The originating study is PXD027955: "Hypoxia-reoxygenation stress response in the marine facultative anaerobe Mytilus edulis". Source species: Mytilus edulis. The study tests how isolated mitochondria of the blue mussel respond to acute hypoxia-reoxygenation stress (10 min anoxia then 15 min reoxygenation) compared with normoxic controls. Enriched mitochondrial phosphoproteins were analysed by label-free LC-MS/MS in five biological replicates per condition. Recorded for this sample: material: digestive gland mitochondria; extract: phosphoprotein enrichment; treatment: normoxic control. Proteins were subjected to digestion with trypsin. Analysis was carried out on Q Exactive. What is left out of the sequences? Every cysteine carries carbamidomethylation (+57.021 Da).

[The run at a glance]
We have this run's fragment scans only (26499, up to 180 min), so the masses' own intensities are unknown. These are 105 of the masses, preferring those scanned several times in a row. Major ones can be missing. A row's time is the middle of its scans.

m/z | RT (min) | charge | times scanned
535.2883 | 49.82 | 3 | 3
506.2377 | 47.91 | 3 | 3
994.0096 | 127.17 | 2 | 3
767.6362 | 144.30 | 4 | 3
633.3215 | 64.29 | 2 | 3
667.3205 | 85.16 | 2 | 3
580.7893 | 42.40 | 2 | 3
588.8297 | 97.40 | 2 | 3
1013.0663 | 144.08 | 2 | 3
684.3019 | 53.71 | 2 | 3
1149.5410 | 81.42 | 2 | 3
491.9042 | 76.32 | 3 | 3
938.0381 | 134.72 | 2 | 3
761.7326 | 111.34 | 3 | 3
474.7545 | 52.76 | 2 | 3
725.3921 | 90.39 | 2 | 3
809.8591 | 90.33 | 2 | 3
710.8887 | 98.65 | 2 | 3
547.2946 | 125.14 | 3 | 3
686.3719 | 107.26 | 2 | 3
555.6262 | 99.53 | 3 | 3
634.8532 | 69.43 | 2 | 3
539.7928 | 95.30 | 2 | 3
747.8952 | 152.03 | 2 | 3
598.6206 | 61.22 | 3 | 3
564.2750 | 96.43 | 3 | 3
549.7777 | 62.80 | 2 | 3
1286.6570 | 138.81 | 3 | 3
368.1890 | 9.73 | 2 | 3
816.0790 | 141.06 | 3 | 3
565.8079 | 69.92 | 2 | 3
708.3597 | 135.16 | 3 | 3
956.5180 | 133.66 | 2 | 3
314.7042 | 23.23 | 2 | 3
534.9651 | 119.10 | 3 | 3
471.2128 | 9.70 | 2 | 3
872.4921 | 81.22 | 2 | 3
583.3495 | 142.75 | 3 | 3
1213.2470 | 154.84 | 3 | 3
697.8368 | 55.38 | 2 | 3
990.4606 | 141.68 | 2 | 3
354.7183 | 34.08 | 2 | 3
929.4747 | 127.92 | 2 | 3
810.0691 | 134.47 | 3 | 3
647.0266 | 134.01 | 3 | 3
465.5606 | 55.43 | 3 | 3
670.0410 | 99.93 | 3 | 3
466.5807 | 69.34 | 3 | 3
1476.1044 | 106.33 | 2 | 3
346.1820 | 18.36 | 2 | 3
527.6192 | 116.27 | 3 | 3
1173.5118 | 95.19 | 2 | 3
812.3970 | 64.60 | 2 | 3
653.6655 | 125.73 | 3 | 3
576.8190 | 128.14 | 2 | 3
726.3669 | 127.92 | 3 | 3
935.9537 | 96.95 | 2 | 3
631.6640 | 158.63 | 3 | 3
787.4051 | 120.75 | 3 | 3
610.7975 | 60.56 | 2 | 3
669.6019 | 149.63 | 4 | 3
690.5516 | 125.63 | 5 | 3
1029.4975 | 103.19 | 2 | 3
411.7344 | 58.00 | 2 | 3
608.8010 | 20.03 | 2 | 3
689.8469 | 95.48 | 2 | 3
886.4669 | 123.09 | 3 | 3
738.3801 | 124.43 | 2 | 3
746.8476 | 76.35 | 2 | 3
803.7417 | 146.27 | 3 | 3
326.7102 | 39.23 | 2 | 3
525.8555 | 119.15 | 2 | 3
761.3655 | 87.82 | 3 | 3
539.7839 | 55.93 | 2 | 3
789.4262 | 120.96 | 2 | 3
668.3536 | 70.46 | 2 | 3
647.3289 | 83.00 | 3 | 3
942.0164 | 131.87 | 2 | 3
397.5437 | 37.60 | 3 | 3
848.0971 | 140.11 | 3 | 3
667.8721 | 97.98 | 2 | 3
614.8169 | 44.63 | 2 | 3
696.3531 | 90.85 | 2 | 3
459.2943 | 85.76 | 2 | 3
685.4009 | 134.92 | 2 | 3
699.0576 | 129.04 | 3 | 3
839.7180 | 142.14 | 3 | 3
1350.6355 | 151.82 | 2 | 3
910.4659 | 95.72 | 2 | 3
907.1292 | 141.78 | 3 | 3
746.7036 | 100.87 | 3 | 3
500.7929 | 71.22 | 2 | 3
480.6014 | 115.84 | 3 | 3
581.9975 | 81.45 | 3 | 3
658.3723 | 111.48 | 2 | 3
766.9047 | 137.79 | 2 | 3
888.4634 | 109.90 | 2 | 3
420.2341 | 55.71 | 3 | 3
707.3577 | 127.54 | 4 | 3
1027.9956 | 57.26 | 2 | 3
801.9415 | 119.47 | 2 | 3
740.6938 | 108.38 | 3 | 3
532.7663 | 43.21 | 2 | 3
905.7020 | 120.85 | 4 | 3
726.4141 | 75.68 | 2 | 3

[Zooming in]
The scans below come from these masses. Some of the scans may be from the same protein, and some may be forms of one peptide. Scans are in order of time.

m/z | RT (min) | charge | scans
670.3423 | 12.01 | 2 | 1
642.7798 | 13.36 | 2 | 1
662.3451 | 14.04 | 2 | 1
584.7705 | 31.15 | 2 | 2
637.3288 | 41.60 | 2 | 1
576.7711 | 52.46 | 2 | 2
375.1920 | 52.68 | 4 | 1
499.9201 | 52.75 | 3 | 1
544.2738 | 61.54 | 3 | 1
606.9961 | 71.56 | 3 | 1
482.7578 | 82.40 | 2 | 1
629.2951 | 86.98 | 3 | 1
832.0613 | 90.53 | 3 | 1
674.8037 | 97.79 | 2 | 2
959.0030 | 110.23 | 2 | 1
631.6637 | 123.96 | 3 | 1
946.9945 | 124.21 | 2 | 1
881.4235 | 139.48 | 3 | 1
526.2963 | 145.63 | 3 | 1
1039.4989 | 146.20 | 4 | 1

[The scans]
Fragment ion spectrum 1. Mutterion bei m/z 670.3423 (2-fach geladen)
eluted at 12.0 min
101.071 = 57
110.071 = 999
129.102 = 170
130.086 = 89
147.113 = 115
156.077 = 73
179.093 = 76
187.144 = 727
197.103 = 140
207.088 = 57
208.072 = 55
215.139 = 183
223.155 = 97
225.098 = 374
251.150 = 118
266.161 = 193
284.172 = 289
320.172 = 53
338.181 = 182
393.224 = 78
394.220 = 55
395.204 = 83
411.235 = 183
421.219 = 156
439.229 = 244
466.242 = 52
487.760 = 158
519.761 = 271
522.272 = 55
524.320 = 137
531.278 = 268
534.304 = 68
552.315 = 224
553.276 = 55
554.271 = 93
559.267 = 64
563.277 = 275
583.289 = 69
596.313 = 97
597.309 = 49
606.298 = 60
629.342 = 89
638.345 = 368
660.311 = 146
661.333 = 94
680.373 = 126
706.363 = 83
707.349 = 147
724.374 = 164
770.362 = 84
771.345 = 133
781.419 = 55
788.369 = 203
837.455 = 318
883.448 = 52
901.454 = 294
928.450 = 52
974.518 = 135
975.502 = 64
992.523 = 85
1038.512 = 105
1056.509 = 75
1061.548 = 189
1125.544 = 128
Shortlist:
1. TLSHLQTM[+15.9949]QHK (99%)
Peak assignments: 101.071 immonium Q; 110.071 immonium H; 129.102 y1-H2O; 130.086 y1-NH3; 147.113 y1; 187.144 a2; 197.103 SH-CO internal; 207.088 SH-H2O internal; 215.139 b2; 223.155 HL-CO internal; 225.098 SH internal; 251.150 HL internal; 266.161 y2-H2O; 284.172 y2; 320.172 LSH-H2O internal; 338.181 LSH internal; 394.220 y3-H2O; 395.204 y3-NH3; 411.235 a4; 421.219 b4-H2O; 439.229 b4; 466.242 SHLQ internal; 487.760 y8-CH4SO++; 519.761 y8++; 524.320 a5; 531.278 y9-CH4SO++; 534.304 b5-H2O; 552.315 b5; 554.271 y9-H2O++; 559.267 y4; 563.277 y9++; 596.313 y5-CH4SO; 638.345 prec-CH4SO++; 660.311 y5; 661.333 prec-H2O++; 680.373 b6; 724.374 y6-CH4SO; 770.362 y6-H2O; 771.345 y6-NH3; 781.419 b7; 788.369 y6; 837.455 y7-CH4SO; 883.448 y7-H2O; 901.454 y7; 928.450 b8; 974.518 y8-CH4SO; 1038.512 y8; 1056.509 b9; 1061.548 y9-CH4SO; 1125.544 y9

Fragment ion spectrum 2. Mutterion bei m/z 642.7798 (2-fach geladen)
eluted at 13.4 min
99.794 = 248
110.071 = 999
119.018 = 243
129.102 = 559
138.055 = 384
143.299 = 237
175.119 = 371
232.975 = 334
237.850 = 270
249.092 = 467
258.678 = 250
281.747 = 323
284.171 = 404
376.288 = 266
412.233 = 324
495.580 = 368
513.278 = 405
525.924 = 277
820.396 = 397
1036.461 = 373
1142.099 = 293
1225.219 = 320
Shortlist:
1. M[+15.9949]TDTSGYTGAHK (90%)
Peak assignments: 110.071 immonium H; 129.102 y1-H2O; 249.092 b2; 284.171 y2; 412.233 y4; 513.278 y5; 820.396 y8; 1036.461 y10

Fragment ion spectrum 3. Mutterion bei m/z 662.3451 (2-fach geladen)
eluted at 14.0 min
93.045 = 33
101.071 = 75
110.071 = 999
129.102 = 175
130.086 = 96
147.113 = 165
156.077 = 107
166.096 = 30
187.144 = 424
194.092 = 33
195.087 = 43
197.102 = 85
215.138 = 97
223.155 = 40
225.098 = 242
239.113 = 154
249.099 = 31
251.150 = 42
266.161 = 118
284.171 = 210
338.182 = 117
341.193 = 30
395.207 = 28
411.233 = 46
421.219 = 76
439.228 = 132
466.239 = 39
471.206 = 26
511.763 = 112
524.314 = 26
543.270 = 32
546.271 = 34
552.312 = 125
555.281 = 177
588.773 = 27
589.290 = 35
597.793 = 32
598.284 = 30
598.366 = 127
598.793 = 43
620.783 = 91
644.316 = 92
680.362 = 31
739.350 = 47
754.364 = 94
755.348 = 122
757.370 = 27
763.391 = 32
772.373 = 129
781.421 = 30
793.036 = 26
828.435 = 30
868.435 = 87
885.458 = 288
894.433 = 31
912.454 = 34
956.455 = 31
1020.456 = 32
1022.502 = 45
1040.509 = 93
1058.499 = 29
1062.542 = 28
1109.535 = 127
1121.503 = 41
Compared with scan 1, this peptide measures about 15.99 Da lighter. Recurring here: that scan's b2, b4, b5, b6, b7, y1 and y2. Shifted by that mass: scan 1's b8 to 912.454, b9 to 1040.509, y4 to 543.270, y5 to 644.316, y6 to 772.373.
Shortlist:
1. TLSHLQTMQHK (99%)
Peak assignments: 101.071 immonium Q; 110.071 immonium H; 129.102 y1-H2O; 130.086 y1-NH3; 147.113 y1; 187.144 a2; 197.102 SH-CO internal; 215.138 b2; 223.155 HL-CO internal; 225.098 SH internal; 251.150 HL internal; 266.161 y2-H2O; 284.171 y2; 338.182 LSH internal; 395.207 y3-NH3; 411.233 a4; 421.219 b4-H2O; 439.228 b4; 466.239 SHLQ internal; 511.763 y8++; 524.314 a5; 543.270 y4; 546.271 y9-H2O++; 552.312 b5; 555.281 y9++; 589.290 b10++; 644.316 y5; 680.362 b6; 754.364 y6-H2O; 755.348 y6-NH3; 772.373 y6; 781.421 b7; 868.435 y7-NH3; 885.458 y7; 912.454 b8; 1022.502 y8; 1040.509 b9; 1109.535 y9

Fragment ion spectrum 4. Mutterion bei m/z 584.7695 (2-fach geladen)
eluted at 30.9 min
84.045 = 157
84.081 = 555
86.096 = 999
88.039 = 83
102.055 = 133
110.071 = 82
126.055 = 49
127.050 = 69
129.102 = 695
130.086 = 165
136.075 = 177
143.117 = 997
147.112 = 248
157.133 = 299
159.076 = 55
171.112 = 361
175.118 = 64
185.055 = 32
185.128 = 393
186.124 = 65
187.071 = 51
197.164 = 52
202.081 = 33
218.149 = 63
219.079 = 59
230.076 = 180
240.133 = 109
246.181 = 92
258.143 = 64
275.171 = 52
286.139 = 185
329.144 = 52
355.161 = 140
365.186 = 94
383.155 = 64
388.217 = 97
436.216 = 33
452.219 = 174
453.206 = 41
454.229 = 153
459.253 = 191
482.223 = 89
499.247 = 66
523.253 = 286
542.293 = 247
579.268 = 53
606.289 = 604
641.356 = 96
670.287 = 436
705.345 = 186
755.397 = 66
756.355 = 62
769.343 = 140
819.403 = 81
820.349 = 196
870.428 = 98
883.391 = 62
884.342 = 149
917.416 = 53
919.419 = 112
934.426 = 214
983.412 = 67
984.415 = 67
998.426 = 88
Shortlist:
1. GLDNVM[+15.9949]ASM[+15.9949]AK (99%)
Peak assignments: 84.081 immonium K-NH3; 86.096 immonium L/I; 88.039 immonium D; 129.102 y1-H2O; 130.086 y1-NH3; 143.117 a2; 147.112 y1; 159.076 AS internal; 171.112 b2; 202.081 DN-CO internal; 218.149 y2; 219.079 M[+15.9949]A internal; 230.076 DN internal; 258.143 a3; 286.139 b3; 329.144 DNV internal; 365.186 y3; 383.155 b4-NH3; 388.217 y4-CH4SO; 452.219 y4; 459.253 y5-CH4SO; 482.223 b5-NH3; 499.247 b5; 523.253 y5; 606.289 y6-CH4SO; 670.287 y6; 819.403 y8-CH4SO; 883.391 y8; 934.426 y9-CH4SO; 998.426 y9

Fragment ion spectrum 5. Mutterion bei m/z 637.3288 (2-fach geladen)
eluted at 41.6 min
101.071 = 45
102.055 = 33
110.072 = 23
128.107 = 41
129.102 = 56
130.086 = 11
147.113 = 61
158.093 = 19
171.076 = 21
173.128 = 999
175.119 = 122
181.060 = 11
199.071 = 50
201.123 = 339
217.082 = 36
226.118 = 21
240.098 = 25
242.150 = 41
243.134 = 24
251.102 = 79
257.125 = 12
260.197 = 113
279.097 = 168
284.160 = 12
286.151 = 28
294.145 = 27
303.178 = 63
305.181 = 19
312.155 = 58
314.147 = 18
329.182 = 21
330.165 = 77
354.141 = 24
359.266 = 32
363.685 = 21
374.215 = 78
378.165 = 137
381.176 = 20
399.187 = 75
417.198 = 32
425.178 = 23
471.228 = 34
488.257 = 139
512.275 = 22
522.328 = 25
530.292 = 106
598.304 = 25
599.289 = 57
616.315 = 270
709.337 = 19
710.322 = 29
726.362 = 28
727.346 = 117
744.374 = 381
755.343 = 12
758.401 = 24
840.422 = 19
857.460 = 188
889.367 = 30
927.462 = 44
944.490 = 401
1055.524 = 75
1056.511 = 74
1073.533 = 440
Shortlist:
1. SIESLQQNAQR (99%)
Peak assignments: 101.071 immonium Q; 102.055 immonium E; 158.093 y1-NH3; 173.128 a2; 175.119 y1; 199.071 ES-H2O internal; 201.123 b2; 217.082 ES internal; 242.150 LQ internal; 243.134 IE internal; 257.125 QQ internal; 286.151 y2-NH3; 303.178 y2; 312.155 b3-H2O; 314.147 QNA internal; 329.182 SLQ internal; 330.165 b3; 374.215 y3; 399.187 b4-H2O; 417.198 b4; 471.228 y4-NH3; 488.257 y4; 512.275 b5-H2O; 599.289 y5-NH3; 616.315 y5; 727.346 y6-NH3; 744.374 y6; 857.460 y7; 927.462 y8-NH3; 944.490 y8; 1055.524 y9-H2O; 1056.511 y9-NH3; 1073.533 y9

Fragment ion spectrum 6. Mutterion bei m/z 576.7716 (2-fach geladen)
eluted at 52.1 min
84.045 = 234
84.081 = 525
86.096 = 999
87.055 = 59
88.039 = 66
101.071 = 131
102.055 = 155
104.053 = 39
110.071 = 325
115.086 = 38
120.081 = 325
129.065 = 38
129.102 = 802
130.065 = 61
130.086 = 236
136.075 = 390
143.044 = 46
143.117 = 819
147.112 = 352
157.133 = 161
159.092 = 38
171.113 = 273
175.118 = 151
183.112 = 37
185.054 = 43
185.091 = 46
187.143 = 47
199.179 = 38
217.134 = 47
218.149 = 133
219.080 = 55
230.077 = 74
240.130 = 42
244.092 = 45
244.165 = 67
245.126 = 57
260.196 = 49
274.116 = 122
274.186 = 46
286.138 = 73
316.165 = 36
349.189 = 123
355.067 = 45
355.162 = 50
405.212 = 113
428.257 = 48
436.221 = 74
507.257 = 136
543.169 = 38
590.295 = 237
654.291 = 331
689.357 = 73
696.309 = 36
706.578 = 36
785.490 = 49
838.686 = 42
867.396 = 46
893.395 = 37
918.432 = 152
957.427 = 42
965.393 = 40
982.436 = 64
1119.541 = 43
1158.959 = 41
Against scan 4, this peptide measures about 16.00 Da lighter. The peaks in common include that scan's b2, b3, y1 and y2. Moved by the same mass: that scan's y3 to 349.189, y4 to 436.221, y5 to 507.257, y6 to 654.291, y8 to 867.396.
Shortlist:
1. GLDNVM[+15.9949]ASMAK (99%)
Peak assignments: 84.081 immonium K-NH3; 86.096 immonium L/I; 87.055 immonium N; 88.039 immonium D; 104.053 immonium M; 129.102 y1-H2O; 130.086 y1-NH3; 143.117 a2; 147.112 y1; 171.113 b2; 218.149 y2; 219.080 M[+15.9949]A internal; 230.077 DN internal; 245.126 y5-H2O++; 286.138 b3; 349.189 y3; 436.221 y4; 507.257 y5; 590.295 y6-CH4SO; 654.291 y6; 689.357 y7-CH4SO; 867.396 y8; 918.432 y9-CH4SO; 965.393 y9-NH3; 982.436 y9

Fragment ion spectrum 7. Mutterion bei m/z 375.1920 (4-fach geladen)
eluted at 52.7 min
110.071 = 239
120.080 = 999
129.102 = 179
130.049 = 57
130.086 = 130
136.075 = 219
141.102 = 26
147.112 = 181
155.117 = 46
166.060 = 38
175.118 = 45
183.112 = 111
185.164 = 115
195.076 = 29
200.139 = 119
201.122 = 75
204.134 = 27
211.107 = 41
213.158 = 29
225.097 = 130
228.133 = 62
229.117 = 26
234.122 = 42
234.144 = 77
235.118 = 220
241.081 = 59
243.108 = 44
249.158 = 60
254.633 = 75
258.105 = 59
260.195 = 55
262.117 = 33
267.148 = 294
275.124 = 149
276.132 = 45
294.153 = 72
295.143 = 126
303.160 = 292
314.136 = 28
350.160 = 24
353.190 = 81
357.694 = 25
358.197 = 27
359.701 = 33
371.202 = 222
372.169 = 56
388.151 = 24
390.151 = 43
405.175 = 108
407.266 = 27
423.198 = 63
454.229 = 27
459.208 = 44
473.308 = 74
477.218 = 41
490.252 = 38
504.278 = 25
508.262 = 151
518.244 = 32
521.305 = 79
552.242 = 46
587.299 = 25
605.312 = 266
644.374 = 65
Shortlist:
1. FFQEEVLPHHSK (99%)
Peak assignments: 110.071 immonium H; 120.080 immonium F; 129.102 y1-H2O; 130.086 y1-NH3; 147.112 y1; 185.164 VL-CO internal; 201.122 EV-CO internal; 211.107 EV-H2O internal; 213.158 VL internal; 225.097 HS internal; 229.117 EV internal; 234.144 y2; 235.118 PH internal; 254.633 y4++; 258.105 QE internal; 267.148 a2; 275.124 HH internal; 276.132 FQ internal; 294.153 y5-H2O++; 295.143 b2; 303.160 y5++; 353.190 y3-H2O; 359.701 y6++; 371.202 y3; 405.175 FQE internal; 423.198 b3; 459.208 PHHS internal; 490.252 y4-H2O; 508.262 y4; 552.242 b4; 587.299 y5-H2O; 605.312 y5

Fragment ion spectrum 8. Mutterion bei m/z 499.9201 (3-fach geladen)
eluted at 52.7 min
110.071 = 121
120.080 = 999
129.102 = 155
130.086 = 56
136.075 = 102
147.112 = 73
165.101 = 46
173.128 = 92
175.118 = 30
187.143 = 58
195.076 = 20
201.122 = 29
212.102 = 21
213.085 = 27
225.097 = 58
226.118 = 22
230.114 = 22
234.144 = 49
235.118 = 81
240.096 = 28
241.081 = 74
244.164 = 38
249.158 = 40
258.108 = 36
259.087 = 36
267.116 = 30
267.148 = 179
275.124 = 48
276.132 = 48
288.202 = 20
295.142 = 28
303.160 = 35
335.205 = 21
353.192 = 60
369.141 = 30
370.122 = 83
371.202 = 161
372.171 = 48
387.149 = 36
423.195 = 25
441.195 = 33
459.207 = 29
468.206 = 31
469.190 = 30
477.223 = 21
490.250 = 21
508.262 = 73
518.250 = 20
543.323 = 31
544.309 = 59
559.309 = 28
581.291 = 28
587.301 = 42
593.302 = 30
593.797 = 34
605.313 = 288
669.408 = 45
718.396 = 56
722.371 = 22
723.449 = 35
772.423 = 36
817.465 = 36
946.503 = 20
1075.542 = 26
Same neutral mass as scan 7, in a different charge state and at about the same time. The peaks in common include that scan's b2, y1, y2, y3, y4, y5 and y5++.
Shortlist:
1. FFQEEVLPHHSK (99%)
Peak assignments: 110.071 immonium H; 120.080 immonium F; 129.102 y1-H2O; 130.086 y1-NH3; 147.112 y1; 225.097 HS internal; 230.114 QE-CO internal; 234.144 y2; 235.118 PH internal; 240.096 QE-H2O internal; 258.108 QE internal; 267.148 a2; 275.124 HH internal; 276.132 FQ internal; 295.142 b2; 303.160 y5++; 353.192 y3-H2O; 369.141 QEE-H2O internal; 371.202 y3; 387.149 QEE internal; 459.207 PHHS internal; 490.250 y4-H2O; 508.262 y4; 587.301 y5-H2O; 593.302 y10-H2O++; 593.797 y10-NH3++; 605.313 y5; 718.396 y6; 817.465 y7; 946.503 y8; 1075.542 y9

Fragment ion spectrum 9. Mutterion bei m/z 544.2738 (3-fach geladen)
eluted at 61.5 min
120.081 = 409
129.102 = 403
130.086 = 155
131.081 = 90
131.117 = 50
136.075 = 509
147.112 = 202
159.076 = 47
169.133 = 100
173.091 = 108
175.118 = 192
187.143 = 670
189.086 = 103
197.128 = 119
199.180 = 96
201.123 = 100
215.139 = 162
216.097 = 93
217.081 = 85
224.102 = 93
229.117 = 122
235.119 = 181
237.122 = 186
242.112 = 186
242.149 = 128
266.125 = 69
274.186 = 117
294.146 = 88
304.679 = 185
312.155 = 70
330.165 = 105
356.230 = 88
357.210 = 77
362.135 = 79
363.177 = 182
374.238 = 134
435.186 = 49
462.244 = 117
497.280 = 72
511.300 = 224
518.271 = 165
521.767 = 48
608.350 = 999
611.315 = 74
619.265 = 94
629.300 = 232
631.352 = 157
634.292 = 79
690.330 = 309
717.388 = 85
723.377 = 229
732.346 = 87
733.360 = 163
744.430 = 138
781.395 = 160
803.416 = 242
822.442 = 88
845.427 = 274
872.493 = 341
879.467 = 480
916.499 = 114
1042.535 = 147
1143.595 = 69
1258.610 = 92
Shortlist:
1. ASTLDTYGVDPHQVK (99%)
Peak assignments: 129.102 y1-H2O; 130.086 y1-NH3; 131.081 a2; 136.075 immonium Y; 147.112 y1; 159.076 b2; 242.112 b3-H2O; 304.679 y5++; 312.155 VDP internal; 330.165 TLD internal; 356.230 y3-H2O; 357.210 y3-NH3; 363.177 PHQ internal; 374.238 y3; 435.186 YGVD internal; 462.244 PHQV internal; 511.300 y4; 521.767 y9++; 608.350 y5; 629.300 b12++; 723.377 y6; 822.442 y7; 879.467 y8; 1042.535 y9; 1143.595 y10; 1258.610 y11

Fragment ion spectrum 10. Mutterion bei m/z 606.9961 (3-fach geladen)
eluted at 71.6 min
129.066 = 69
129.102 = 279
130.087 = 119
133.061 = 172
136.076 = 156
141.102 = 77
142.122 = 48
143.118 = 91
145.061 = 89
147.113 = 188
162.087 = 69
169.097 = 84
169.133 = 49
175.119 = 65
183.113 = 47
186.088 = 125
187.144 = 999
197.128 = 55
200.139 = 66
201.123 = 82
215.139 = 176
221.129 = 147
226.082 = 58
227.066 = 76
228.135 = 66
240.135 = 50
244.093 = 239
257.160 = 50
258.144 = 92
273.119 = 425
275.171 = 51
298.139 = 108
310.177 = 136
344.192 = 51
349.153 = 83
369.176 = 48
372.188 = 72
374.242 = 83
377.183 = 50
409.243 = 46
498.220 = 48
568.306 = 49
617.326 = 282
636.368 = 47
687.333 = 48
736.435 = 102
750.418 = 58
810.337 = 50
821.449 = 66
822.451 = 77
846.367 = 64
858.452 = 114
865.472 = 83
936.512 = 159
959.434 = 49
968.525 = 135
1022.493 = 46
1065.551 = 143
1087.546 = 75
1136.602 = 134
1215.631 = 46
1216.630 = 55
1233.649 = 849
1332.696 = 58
Shortlist:
1. TLSGQVPAEAESNFLKK (90%)
Peak assignments: 129.102 y1-H2O; 130.087 y1-NH3; 141.102 PA-CO internal; 145.061 SG internal; 147.113 y1; 169.097 PA internal; 183.113 LS-H2O internal; 186.088 GQ internal; 187.144 a2; 197.128 b2-H2O; 200.139 QV-CO internal; 201.123 LS internal; 215.139 b2; 228.135 QV internal; 240.135 LSG-H2O internal; 258.144 LSG internal; 273.119 SGQ internal; 298.139 PAE internal; 349.153 SNF internal; 369.176 PAEA internal; 372.188 SGQV internal; 498.220 PAEAE internal; 568.306 b6-H2O; 617.326 y11++; 736.435 y6; 865.472 y7; 936.512 y8; 1065.551 y9; 1136.602 y10; 1215.631 y11-H2O; 1216.630 y11-NH3; 1233.649 y11; 1332.696 y12

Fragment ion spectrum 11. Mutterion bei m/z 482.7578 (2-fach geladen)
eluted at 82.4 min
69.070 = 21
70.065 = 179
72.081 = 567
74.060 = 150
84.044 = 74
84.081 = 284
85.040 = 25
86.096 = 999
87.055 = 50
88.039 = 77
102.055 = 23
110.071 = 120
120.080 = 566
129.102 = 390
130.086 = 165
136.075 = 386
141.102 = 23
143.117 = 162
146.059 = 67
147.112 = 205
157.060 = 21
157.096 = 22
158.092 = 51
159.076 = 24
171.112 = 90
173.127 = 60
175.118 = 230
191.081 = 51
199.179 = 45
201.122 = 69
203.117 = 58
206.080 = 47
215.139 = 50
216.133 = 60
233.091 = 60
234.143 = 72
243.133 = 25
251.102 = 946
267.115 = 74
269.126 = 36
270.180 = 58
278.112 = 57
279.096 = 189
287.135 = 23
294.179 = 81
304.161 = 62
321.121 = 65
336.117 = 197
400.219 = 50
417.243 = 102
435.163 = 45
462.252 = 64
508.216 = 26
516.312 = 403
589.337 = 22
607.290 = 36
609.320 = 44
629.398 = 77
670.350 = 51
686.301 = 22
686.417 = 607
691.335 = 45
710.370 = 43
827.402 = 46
Shortlist:
1. DYGIVLER (99%)
Peak assignments: 72.081 immonium V; 84.044 immonium E-H2O; 86.096 immonium L/I; 88.039 a1; 102.055 immonium E; 136.075 immonium Y; 143.117 GI-CO internal; 158.092 y1-NH3; 171.112 GI internal; 175.118 y1; 215.139 LE-CO internal; 243.133 LE internal; 251.102 a2; 270.180 GIV internal; 279.096 b2; 287.135 y2-NH3; 304.161 y2; 336.117 b3; 400.219 y3-NH3; 417.243 y3; 516.312 y4; 629.398 y5; 686.417 y6

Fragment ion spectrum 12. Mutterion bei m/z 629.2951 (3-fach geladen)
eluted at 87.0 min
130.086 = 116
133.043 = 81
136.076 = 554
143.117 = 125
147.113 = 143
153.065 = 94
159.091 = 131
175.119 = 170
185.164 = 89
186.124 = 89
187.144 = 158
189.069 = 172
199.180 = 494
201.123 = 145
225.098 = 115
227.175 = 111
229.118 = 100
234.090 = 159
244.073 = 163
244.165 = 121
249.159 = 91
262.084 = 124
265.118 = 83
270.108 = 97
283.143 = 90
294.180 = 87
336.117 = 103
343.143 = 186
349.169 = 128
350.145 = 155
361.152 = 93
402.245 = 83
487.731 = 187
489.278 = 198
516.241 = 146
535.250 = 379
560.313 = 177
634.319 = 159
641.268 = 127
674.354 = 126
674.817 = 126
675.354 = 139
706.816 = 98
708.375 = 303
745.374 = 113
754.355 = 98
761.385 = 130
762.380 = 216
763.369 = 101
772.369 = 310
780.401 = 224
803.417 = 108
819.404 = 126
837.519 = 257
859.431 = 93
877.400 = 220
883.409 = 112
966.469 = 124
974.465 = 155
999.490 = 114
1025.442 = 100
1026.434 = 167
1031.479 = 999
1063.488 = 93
Shortlist:
1. CTVLPDHYQPSFM[+15.9949]FK (99%)
Peak assignments: 130.086 y1-NH3; 133.043 a1; 136.076 immonium Y; 147.113 y1; 234.090 a2; 244.073 b2-H2O; 262.084 b2; 294.180 y2; 343.143 b3-H2O; 350.145 PDH internal; 361.152 b3; 641.268 PDHYQ internal; 674.817 y11-CH4SO++; 706.816 y11++; 754.355 y6-H2O; 772.369 y6; 999.490 y8-CH4SO; 1063.488 y8

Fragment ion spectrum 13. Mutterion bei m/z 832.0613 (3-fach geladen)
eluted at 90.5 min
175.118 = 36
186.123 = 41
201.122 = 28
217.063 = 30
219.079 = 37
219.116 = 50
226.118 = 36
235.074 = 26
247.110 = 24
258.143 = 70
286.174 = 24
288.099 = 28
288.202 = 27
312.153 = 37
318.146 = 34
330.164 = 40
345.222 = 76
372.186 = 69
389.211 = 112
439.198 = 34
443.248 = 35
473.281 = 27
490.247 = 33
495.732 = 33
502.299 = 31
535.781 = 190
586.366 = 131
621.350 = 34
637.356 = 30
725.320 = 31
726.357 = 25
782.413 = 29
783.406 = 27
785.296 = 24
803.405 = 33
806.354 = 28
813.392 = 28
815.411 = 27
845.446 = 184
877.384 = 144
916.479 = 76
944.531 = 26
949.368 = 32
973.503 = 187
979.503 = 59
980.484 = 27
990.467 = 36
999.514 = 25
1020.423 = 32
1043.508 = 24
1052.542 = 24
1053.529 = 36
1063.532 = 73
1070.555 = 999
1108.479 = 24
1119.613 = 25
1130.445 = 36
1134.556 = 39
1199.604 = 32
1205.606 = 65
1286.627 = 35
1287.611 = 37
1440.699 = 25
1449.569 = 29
Shortlist:
1. M[+15.9949]VAGTCIGAIAM[+15.9949]SEPGAGSDLQGIR (99%)
Peak assignments: 175.118 y1; 217.063 M[+15.9949]S-H2O internal; 219.079 AM[+15.9949] internal; 219.116 a2; 226.118 PGA internal; 235.074 M[+15.9949]S internal; 247.110 b2; 288.202 y2; 318.146 b3; 345.222 y3; 473.281 y4; 535.781 y11++; 586.366 y5; 806.354 b8; 813.392 b9-CH4SO; 845.446 y8; 877.384 b9; 916.479 y9; 973.503 y10; 990.467 b10; 1043.508 b11-H2O; 1052.542 y11-H2O; 1053.529 y11-NH3; 1070.555 y11; 1199.604 y12; 1286.627 y13; 1440.699 y15-CH4SO

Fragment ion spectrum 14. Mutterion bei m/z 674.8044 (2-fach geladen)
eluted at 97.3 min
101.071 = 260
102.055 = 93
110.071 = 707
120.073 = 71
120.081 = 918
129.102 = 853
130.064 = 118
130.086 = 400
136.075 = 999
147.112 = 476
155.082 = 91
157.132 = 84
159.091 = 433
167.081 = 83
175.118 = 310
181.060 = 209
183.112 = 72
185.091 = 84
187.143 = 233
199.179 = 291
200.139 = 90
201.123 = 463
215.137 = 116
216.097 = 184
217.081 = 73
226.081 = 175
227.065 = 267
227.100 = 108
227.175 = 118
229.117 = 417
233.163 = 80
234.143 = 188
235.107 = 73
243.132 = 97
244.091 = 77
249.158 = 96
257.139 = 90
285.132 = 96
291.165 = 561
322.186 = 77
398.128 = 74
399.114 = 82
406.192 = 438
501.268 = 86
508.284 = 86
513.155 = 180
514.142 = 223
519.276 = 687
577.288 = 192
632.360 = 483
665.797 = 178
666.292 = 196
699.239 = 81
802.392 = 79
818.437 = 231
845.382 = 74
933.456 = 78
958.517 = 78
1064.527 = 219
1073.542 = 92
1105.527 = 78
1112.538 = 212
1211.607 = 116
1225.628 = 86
Shortlist:
1. QDGDDWILN[+0.9840]GSK (99%)
Peak assignments: 101.071 a1; 129.102 y1-H2O; 130.086 y1-NH3; 147.112 y1; 159.091 immonium W; 199.179 IL-CO internal; 201.123 LN[+0.9840]-CO internal; 216.097 a2; 226.081 b2-H2O; 227.065 b2-NH3; 227.175 IL internal; 229.117 LN[+0.9840] internal; 234.143 y2; 244.091 b2; 291.165 y3; 398.128 b4-H2O; 399.114 b4-NH3; 406.192 y4; 501.268 y5-H2O; 513.155 b5-H2O; 514.142 b5-NH3; 519.276 y5; 632.360 y6; 665.797 prec-H2O++; 666.292 prec-NH3++; 699.239 b6-H2O; 818.437 y7; 933.456 y8; 1105.527 y10

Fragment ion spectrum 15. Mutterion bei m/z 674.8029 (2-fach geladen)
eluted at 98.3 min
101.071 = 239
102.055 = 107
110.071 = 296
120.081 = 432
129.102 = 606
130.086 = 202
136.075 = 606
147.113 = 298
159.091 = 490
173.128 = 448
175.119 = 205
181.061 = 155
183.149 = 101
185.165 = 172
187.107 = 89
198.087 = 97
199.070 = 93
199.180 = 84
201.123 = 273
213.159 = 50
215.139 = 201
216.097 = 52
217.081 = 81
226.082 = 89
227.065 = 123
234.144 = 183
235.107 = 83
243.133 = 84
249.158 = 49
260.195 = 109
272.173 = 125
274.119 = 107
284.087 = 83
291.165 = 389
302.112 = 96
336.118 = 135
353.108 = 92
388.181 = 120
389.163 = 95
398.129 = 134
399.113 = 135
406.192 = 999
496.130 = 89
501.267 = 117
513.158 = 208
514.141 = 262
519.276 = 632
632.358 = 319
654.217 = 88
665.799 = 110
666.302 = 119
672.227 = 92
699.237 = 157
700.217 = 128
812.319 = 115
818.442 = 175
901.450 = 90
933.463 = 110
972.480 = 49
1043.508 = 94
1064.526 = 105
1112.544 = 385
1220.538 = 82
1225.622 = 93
The same precursor as scan 14. Shared peaks include scan 14's y1, y2, y3, y4, y5, y6, y7 and y8.
Shortlist:
1. QDGDDWILN[+0.9840]GSK (99%)
Peak assignments: 101.071 a1; 129.102 y1-H2O; 130.086 y1-NH3; 147.113 y1; 159.091 immonium W; 216.097 a2; 226.082 b2-H2O; 227.065 b2-NH3; 234.144 y2; 274.119 DW-CO internal; 284.087 b3-NH3; 291.165 y3; 302.112 DW internal; 388.181 y4-H2O; 389.163 y4-NH3; 398.129 b4-H2O; 399.113 b4-NH3; 406.192 y4; 501.267 y5-H2O; 513.158 b5-H2O; 514.141 b5-NH3; 519.276 y5; 632.358 y6; 665.799 prec-H2O++; 666.302 prec-H2O++ isotope; 699.237 b6-H2O; 700.217 b6-NH3; 812.319 b7-H2O; 818.442 y7; 933.463 y8; 1220.538 y11

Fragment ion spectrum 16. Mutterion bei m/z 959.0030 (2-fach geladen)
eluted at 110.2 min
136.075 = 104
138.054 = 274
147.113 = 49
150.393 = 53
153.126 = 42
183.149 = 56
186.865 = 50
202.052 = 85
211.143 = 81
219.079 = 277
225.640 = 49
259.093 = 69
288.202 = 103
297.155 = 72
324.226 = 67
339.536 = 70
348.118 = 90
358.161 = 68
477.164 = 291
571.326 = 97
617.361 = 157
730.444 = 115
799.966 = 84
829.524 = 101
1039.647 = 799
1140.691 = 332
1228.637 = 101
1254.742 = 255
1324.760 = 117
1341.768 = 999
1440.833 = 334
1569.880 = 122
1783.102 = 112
Shortlist:
1. AM[+15.9949]EEVSNTPLVLTVELR (99%)
Peak assignments: 183.149 PL-CO internal; 211.143 PL internal; 219.079 b2; 259.093 EE internal; 288.202 y2; 348.118 b3; 358.161 EEV internal; 477.164 b4; 617.361 y5; 730.444 y6; 1039.647 y9; 1140.691 y10; 1254.742 y11; 1341.768 y12; 1440.833 y13; 1569.880 y14

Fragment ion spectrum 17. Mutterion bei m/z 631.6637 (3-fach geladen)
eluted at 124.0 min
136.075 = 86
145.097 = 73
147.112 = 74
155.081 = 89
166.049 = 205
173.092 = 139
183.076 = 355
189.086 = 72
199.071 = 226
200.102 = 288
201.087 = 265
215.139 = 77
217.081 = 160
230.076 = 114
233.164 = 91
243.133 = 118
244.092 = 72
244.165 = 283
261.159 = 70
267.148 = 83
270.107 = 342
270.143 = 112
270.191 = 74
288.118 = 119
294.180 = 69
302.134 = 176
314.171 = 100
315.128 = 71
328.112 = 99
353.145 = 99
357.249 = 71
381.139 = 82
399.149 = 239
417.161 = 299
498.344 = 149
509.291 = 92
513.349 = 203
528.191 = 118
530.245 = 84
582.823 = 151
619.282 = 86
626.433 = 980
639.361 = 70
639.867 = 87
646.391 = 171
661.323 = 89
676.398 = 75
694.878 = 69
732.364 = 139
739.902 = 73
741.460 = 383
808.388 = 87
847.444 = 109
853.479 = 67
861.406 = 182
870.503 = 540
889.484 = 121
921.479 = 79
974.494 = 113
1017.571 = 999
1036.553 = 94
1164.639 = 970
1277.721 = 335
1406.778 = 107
Shortlist:
1. AQDTAELFFEDIRLPK (99%)
Peak assignments: 145.097 TA-CO internal; 147.112 y1; 155.081 TA-H2O internal; 173.092 TA internal; 183.076 b2-NH3; 189.086 DT-CO internal; 199.071 DT-H2O internal; 200.102 b2; 201.087 AE internal; 215.139 EL-CO internal; 217.081 DT internal; 233.164 LF-CO internal; 243.133 EL internal; 244.092 QD internal; 244.165 y2; 261.159 LF internal; 270.107 DTA-H2O internal; 270.191 IR internal; 288.118 DTA internal; 302.134 TAE internal; 314.171 AEL internal; 315.128 b3; 357.249 y3; 399.149 b4-NH3; 417.161 DTAE internal; 509.291 y8++; 513.349 y4; 582.823 y9++; 626.433 y5; 639.361 y10++; 639.867 y10++ isotope; 694.878 y11-H2O++; 741.460 y6; 847.444 y14++; 853.479 y7-NH3; 870.503 y7; 1017.571 y8; 1164.639 y9; 1277.721 y10

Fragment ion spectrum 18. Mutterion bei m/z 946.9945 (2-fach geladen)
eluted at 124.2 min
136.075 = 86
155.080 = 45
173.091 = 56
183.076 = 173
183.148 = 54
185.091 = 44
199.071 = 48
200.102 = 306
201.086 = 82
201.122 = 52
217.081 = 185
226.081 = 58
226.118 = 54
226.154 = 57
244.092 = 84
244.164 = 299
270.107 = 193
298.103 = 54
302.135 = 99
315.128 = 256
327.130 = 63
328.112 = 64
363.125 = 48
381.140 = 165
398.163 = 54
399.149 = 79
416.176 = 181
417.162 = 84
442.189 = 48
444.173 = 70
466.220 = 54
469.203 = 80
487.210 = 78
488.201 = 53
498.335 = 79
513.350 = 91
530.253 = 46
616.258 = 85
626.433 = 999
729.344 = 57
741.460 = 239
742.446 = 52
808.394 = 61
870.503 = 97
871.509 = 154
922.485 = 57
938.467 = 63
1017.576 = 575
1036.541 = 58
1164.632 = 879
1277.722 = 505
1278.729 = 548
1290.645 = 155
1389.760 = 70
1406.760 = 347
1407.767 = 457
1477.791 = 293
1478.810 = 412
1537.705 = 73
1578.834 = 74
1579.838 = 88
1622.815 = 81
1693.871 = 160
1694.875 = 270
The same neutral mass as scan 17, in a different charge state and at about the same time. Shared peaks include scan 17's y2, y4, y5, y6, y7, y8, y9 and y10.
Shortlist:
1. AQDTAELFFEDIRLPK (99%)
Peak assignments: 155.080 TA-H2O internal; 173.091 TA internal; 183.076 b2-NH3; 199.071 DT-H2O internal; 200.102 b2; 201.086 AE internal; 217.081 DT internal; 226.154 y2-H2O; 244.092 QD internal; 244.164 y2; 298.103 b3-NH3; 302.135 TAE internal; 315.128 b3; 398.163 b4-H2O; 399.149 b4-NH3; 416.176 b4; 417.162 DTAE internal; 469.203 b5-H2O; 487.210 b5; 513.350 y4; 616.258 b6; 626.433 y5; 729.344 b7; 741.460 y6; 870.503 y7; 938.467 prec-NH3++; 1017.576 y8; 1164.632 y9; 1277.722 y10; 1278.729 y10 isotope; 1406.760 y11; 1407.767 y11 isotope; 1477.791 y12; 1578.834 y13; 1579.838 y13 isotope; 1693.871 y14; 1694.875 y14 isotope

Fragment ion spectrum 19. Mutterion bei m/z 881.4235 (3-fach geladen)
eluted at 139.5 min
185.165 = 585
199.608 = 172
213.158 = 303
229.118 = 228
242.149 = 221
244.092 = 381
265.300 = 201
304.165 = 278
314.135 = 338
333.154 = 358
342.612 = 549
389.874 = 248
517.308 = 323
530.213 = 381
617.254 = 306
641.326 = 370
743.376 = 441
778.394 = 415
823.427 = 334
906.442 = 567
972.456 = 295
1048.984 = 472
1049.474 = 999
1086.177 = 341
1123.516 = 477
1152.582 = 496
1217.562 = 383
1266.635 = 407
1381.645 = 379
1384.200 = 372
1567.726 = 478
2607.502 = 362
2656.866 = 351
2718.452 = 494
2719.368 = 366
Shortlist:
1. VLQGFPTDTDSVDNFVQHMVTYK picked at isotope +1 (85%)
Peak assignments: 185.165 a2; 213.158 b2; 314.135 PTD internal; 333.154 QGF internal; 641.326 y5; 778.394 y6; 906.442 y7; 1048.984 y18++; 1152.582 y9; 1266.635 y10; 1381.645 y11; 1567.726 y13

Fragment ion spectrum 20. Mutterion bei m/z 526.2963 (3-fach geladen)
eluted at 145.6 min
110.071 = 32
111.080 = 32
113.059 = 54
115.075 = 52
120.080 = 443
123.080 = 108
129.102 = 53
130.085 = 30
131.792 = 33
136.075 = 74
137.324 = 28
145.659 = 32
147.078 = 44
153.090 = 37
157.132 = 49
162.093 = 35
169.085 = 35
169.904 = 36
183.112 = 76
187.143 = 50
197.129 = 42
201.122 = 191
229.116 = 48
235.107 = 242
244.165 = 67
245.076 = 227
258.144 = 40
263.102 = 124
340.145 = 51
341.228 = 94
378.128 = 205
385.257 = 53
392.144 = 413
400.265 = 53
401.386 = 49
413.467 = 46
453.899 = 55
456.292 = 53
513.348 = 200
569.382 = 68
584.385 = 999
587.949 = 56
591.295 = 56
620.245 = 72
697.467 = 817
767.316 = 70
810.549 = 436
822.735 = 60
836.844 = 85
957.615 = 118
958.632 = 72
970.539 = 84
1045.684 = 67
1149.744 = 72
Shortlist:
1. LDFDEFLIALRPK (99%)
Peak assignments: 120.080 immonium F; 129.102 y1-H2O; 130.085 y1-NH3; 201.122 a2; 229.116 b2; 235.107 DF-CO internal; 244.165 y2; 245.076 DE internal; 263.102 DF internal; 341.228 ALR internal; 378.128 DFD internal; 392.144 FDE internal; 400.265 y3; 513.348 y4; 584.385 y5; 620.245 b5; 697.467 y6; 767.316 b6; 810.549 y7; 957.615 y8

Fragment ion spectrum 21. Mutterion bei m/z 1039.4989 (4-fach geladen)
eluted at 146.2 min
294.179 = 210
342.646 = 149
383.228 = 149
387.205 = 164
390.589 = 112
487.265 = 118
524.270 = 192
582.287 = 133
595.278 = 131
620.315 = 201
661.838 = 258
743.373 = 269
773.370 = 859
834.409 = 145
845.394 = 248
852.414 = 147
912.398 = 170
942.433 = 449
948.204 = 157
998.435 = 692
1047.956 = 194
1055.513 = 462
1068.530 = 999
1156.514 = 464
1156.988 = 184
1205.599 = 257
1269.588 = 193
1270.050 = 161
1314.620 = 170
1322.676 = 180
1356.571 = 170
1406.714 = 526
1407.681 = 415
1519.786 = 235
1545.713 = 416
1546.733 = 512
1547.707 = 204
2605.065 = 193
Shortlist:
1. LLCSPADANLLATYIVQSEVGDYDPQDHPQGYVTEFK picked at isotope +1 (85%)
Peak assignments: 294.179 y2; 387.205 b3; 524.270 y4; 582.287 PADANL internal; 773.370 y13++; 912.398 y15++; 942.433 b9; 998.435 y17++; 1047.956 y18++; 1055.513 b10; 1068.530 y9; 1205.599 y10; 1269.588 y22++; 1322.676 b13-H2O; 1545.713 y13

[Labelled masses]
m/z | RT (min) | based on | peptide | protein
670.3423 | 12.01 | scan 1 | TLSHLQTM[+15.9949]QHK | Long-chain specific acyl-CoA dehydrogenase, mitochondrial (A0A8S3TNH9)
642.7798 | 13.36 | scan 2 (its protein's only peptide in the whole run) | M[+15.9949]TDTSGYTGAHK | Tubulin polymerization-promoting protein family member 3 (A0A8S3PTW7) (rests on one peptide)
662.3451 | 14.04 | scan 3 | TLSHLQTMQHK | Long-chain specific acyl-CoA dehydrogenase, mitochondrial (A0A8S3TNH9)
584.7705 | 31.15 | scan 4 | GLDNVM[+15.9949]ASM[+15.9949]AK | Long-chain specific acyl-CoA dehydrogenase, mitochondrial (A0A8S3TNH9)
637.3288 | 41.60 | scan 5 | SIESLQQNAQR | 60S ribosomal protein L13 (A0A8S3PX76)
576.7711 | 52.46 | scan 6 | GLDNVM[+15.9949]ASMAK | Long-chain specific acyl-CoA dehydrogenase, mitochondrial (A0A8S3TNH9)
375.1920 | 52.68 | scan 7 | FFQEEVLPHHSK | Long-chain specific acyl-CoA dehydrogenase, mitochondrial (A0A8S3TNH9)
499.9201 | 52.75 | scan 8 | FFQEEVLPHHSK | Long-chain specific acyl-CoA dehydrogenase, mitochondrial (A0A8S3TNH9)
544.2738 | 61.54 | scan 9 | ASTLDTYGVDPHQVK | FERM domain-containing protein 5,FERM domain-containing protein 3 (A0A8S3VIJ2)
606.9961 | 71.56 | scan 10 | TLSGQVPAEAESNFLKK | FERM domain-containing protein 5,FERM domain-containing protein 3 (A0A8S3VIJ2)
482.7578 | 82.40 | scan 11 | DYGIVLER | Crustacean calcium-binding protein 23,Calcyphosin,Calcyphosin-like protein (A0A8S3V0H0)
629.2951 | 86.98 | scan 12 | CTVLPDHYQPSFM[+15.9949]FK | Hepatocyte growth factor receptor (A0A8S3PRS7)
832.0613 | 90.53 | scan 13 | M[+15.9949]VAGTCIGAIAM[+15.9949]SEPGAGSDLQGIR | Long-chain specific acyl-CoA dehydrogenase, mitochondrial (A0A8S3TNH9)
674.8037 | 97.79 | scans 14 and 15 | QDGDDWILN[+0.9840]GSK | Long-chain specific acyl-CoA dehydrogenase, mitochondrial (A0A8S3TNH9)
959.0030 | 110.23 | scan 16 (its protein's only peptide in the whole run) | AM[+15.9949]EEVSNTPLVLTVELR | Testis-expressed protein 2 (A0A8S3S7M4) (rests on one peptide)
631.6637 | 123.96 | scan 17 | AQDTAELFFEDIRLPK | Long-chain specific acyl-CoA dehydrogenase, mitochondrial (A0A8S3TNH9)
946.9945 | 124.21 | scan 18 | AQDTAELFFEDIRLPK | Long-chain specific acyl-CoA dehydrogenase, mitochondrial (A0A8S3TNH9)
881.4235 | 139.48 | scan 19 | VLQGFPTDTDSVDNFVQHMVTYK picked at isotope +1 | Hepatocyte growth factor receptor (A0A8S3PRS7)
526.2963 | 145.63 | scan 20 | LDFDEFLIALRPK | Crustacean calcium-binding protein 23,Calcyphosin,Calcyphosin-like protein (A0A8S3V0H0)
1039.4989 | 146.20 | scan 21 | LLCSPADANLLATYIVQSEVGDYDPQDHPQGYVTEFK picked at isotope +1 | FERM domain-containing protein 5,FERM domain-containing protein 3 (A0A8S3VIJ2)

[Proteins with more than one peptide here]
- Scans 1, 3, 4, 6, 7, 8, 13, 14, 15, 17 and 18: 6 peptides of Long-chain specific acyl-CoA dehydrogenase, mitochondrial (MEDL_44626, A0A8S3TNH9). These scans cover residues 74-85, 168-192, 197-208, 262-277, 330-340 and 366-376 of its 436 residues.
- Scans 9, 10 and 21: 3 peptides of FERM domain-containing protein 5,FERM domain-containing protein 3 (MEDL_68845, A0A8S3VIJ2). These scans cover residues 386-422 and 441-472 of its 919 residues.
- Scans 11 and 20: 2 peptides of Crustacean calcium-binding protein 23,Calcyphosin,Calcyphosin-like protein (MEDL_58998, A0A8S3V0H0). These scans cover residues 96-103 and 121-133 of its 233 residues.
- Scans 12 and 19: 2 peptides of Hepatocyte growth factor receptor (MEDL_1022, A0A8S3PRS7). These scans cover residues 1511-1525 and 1949-1971 of its 2207 residues.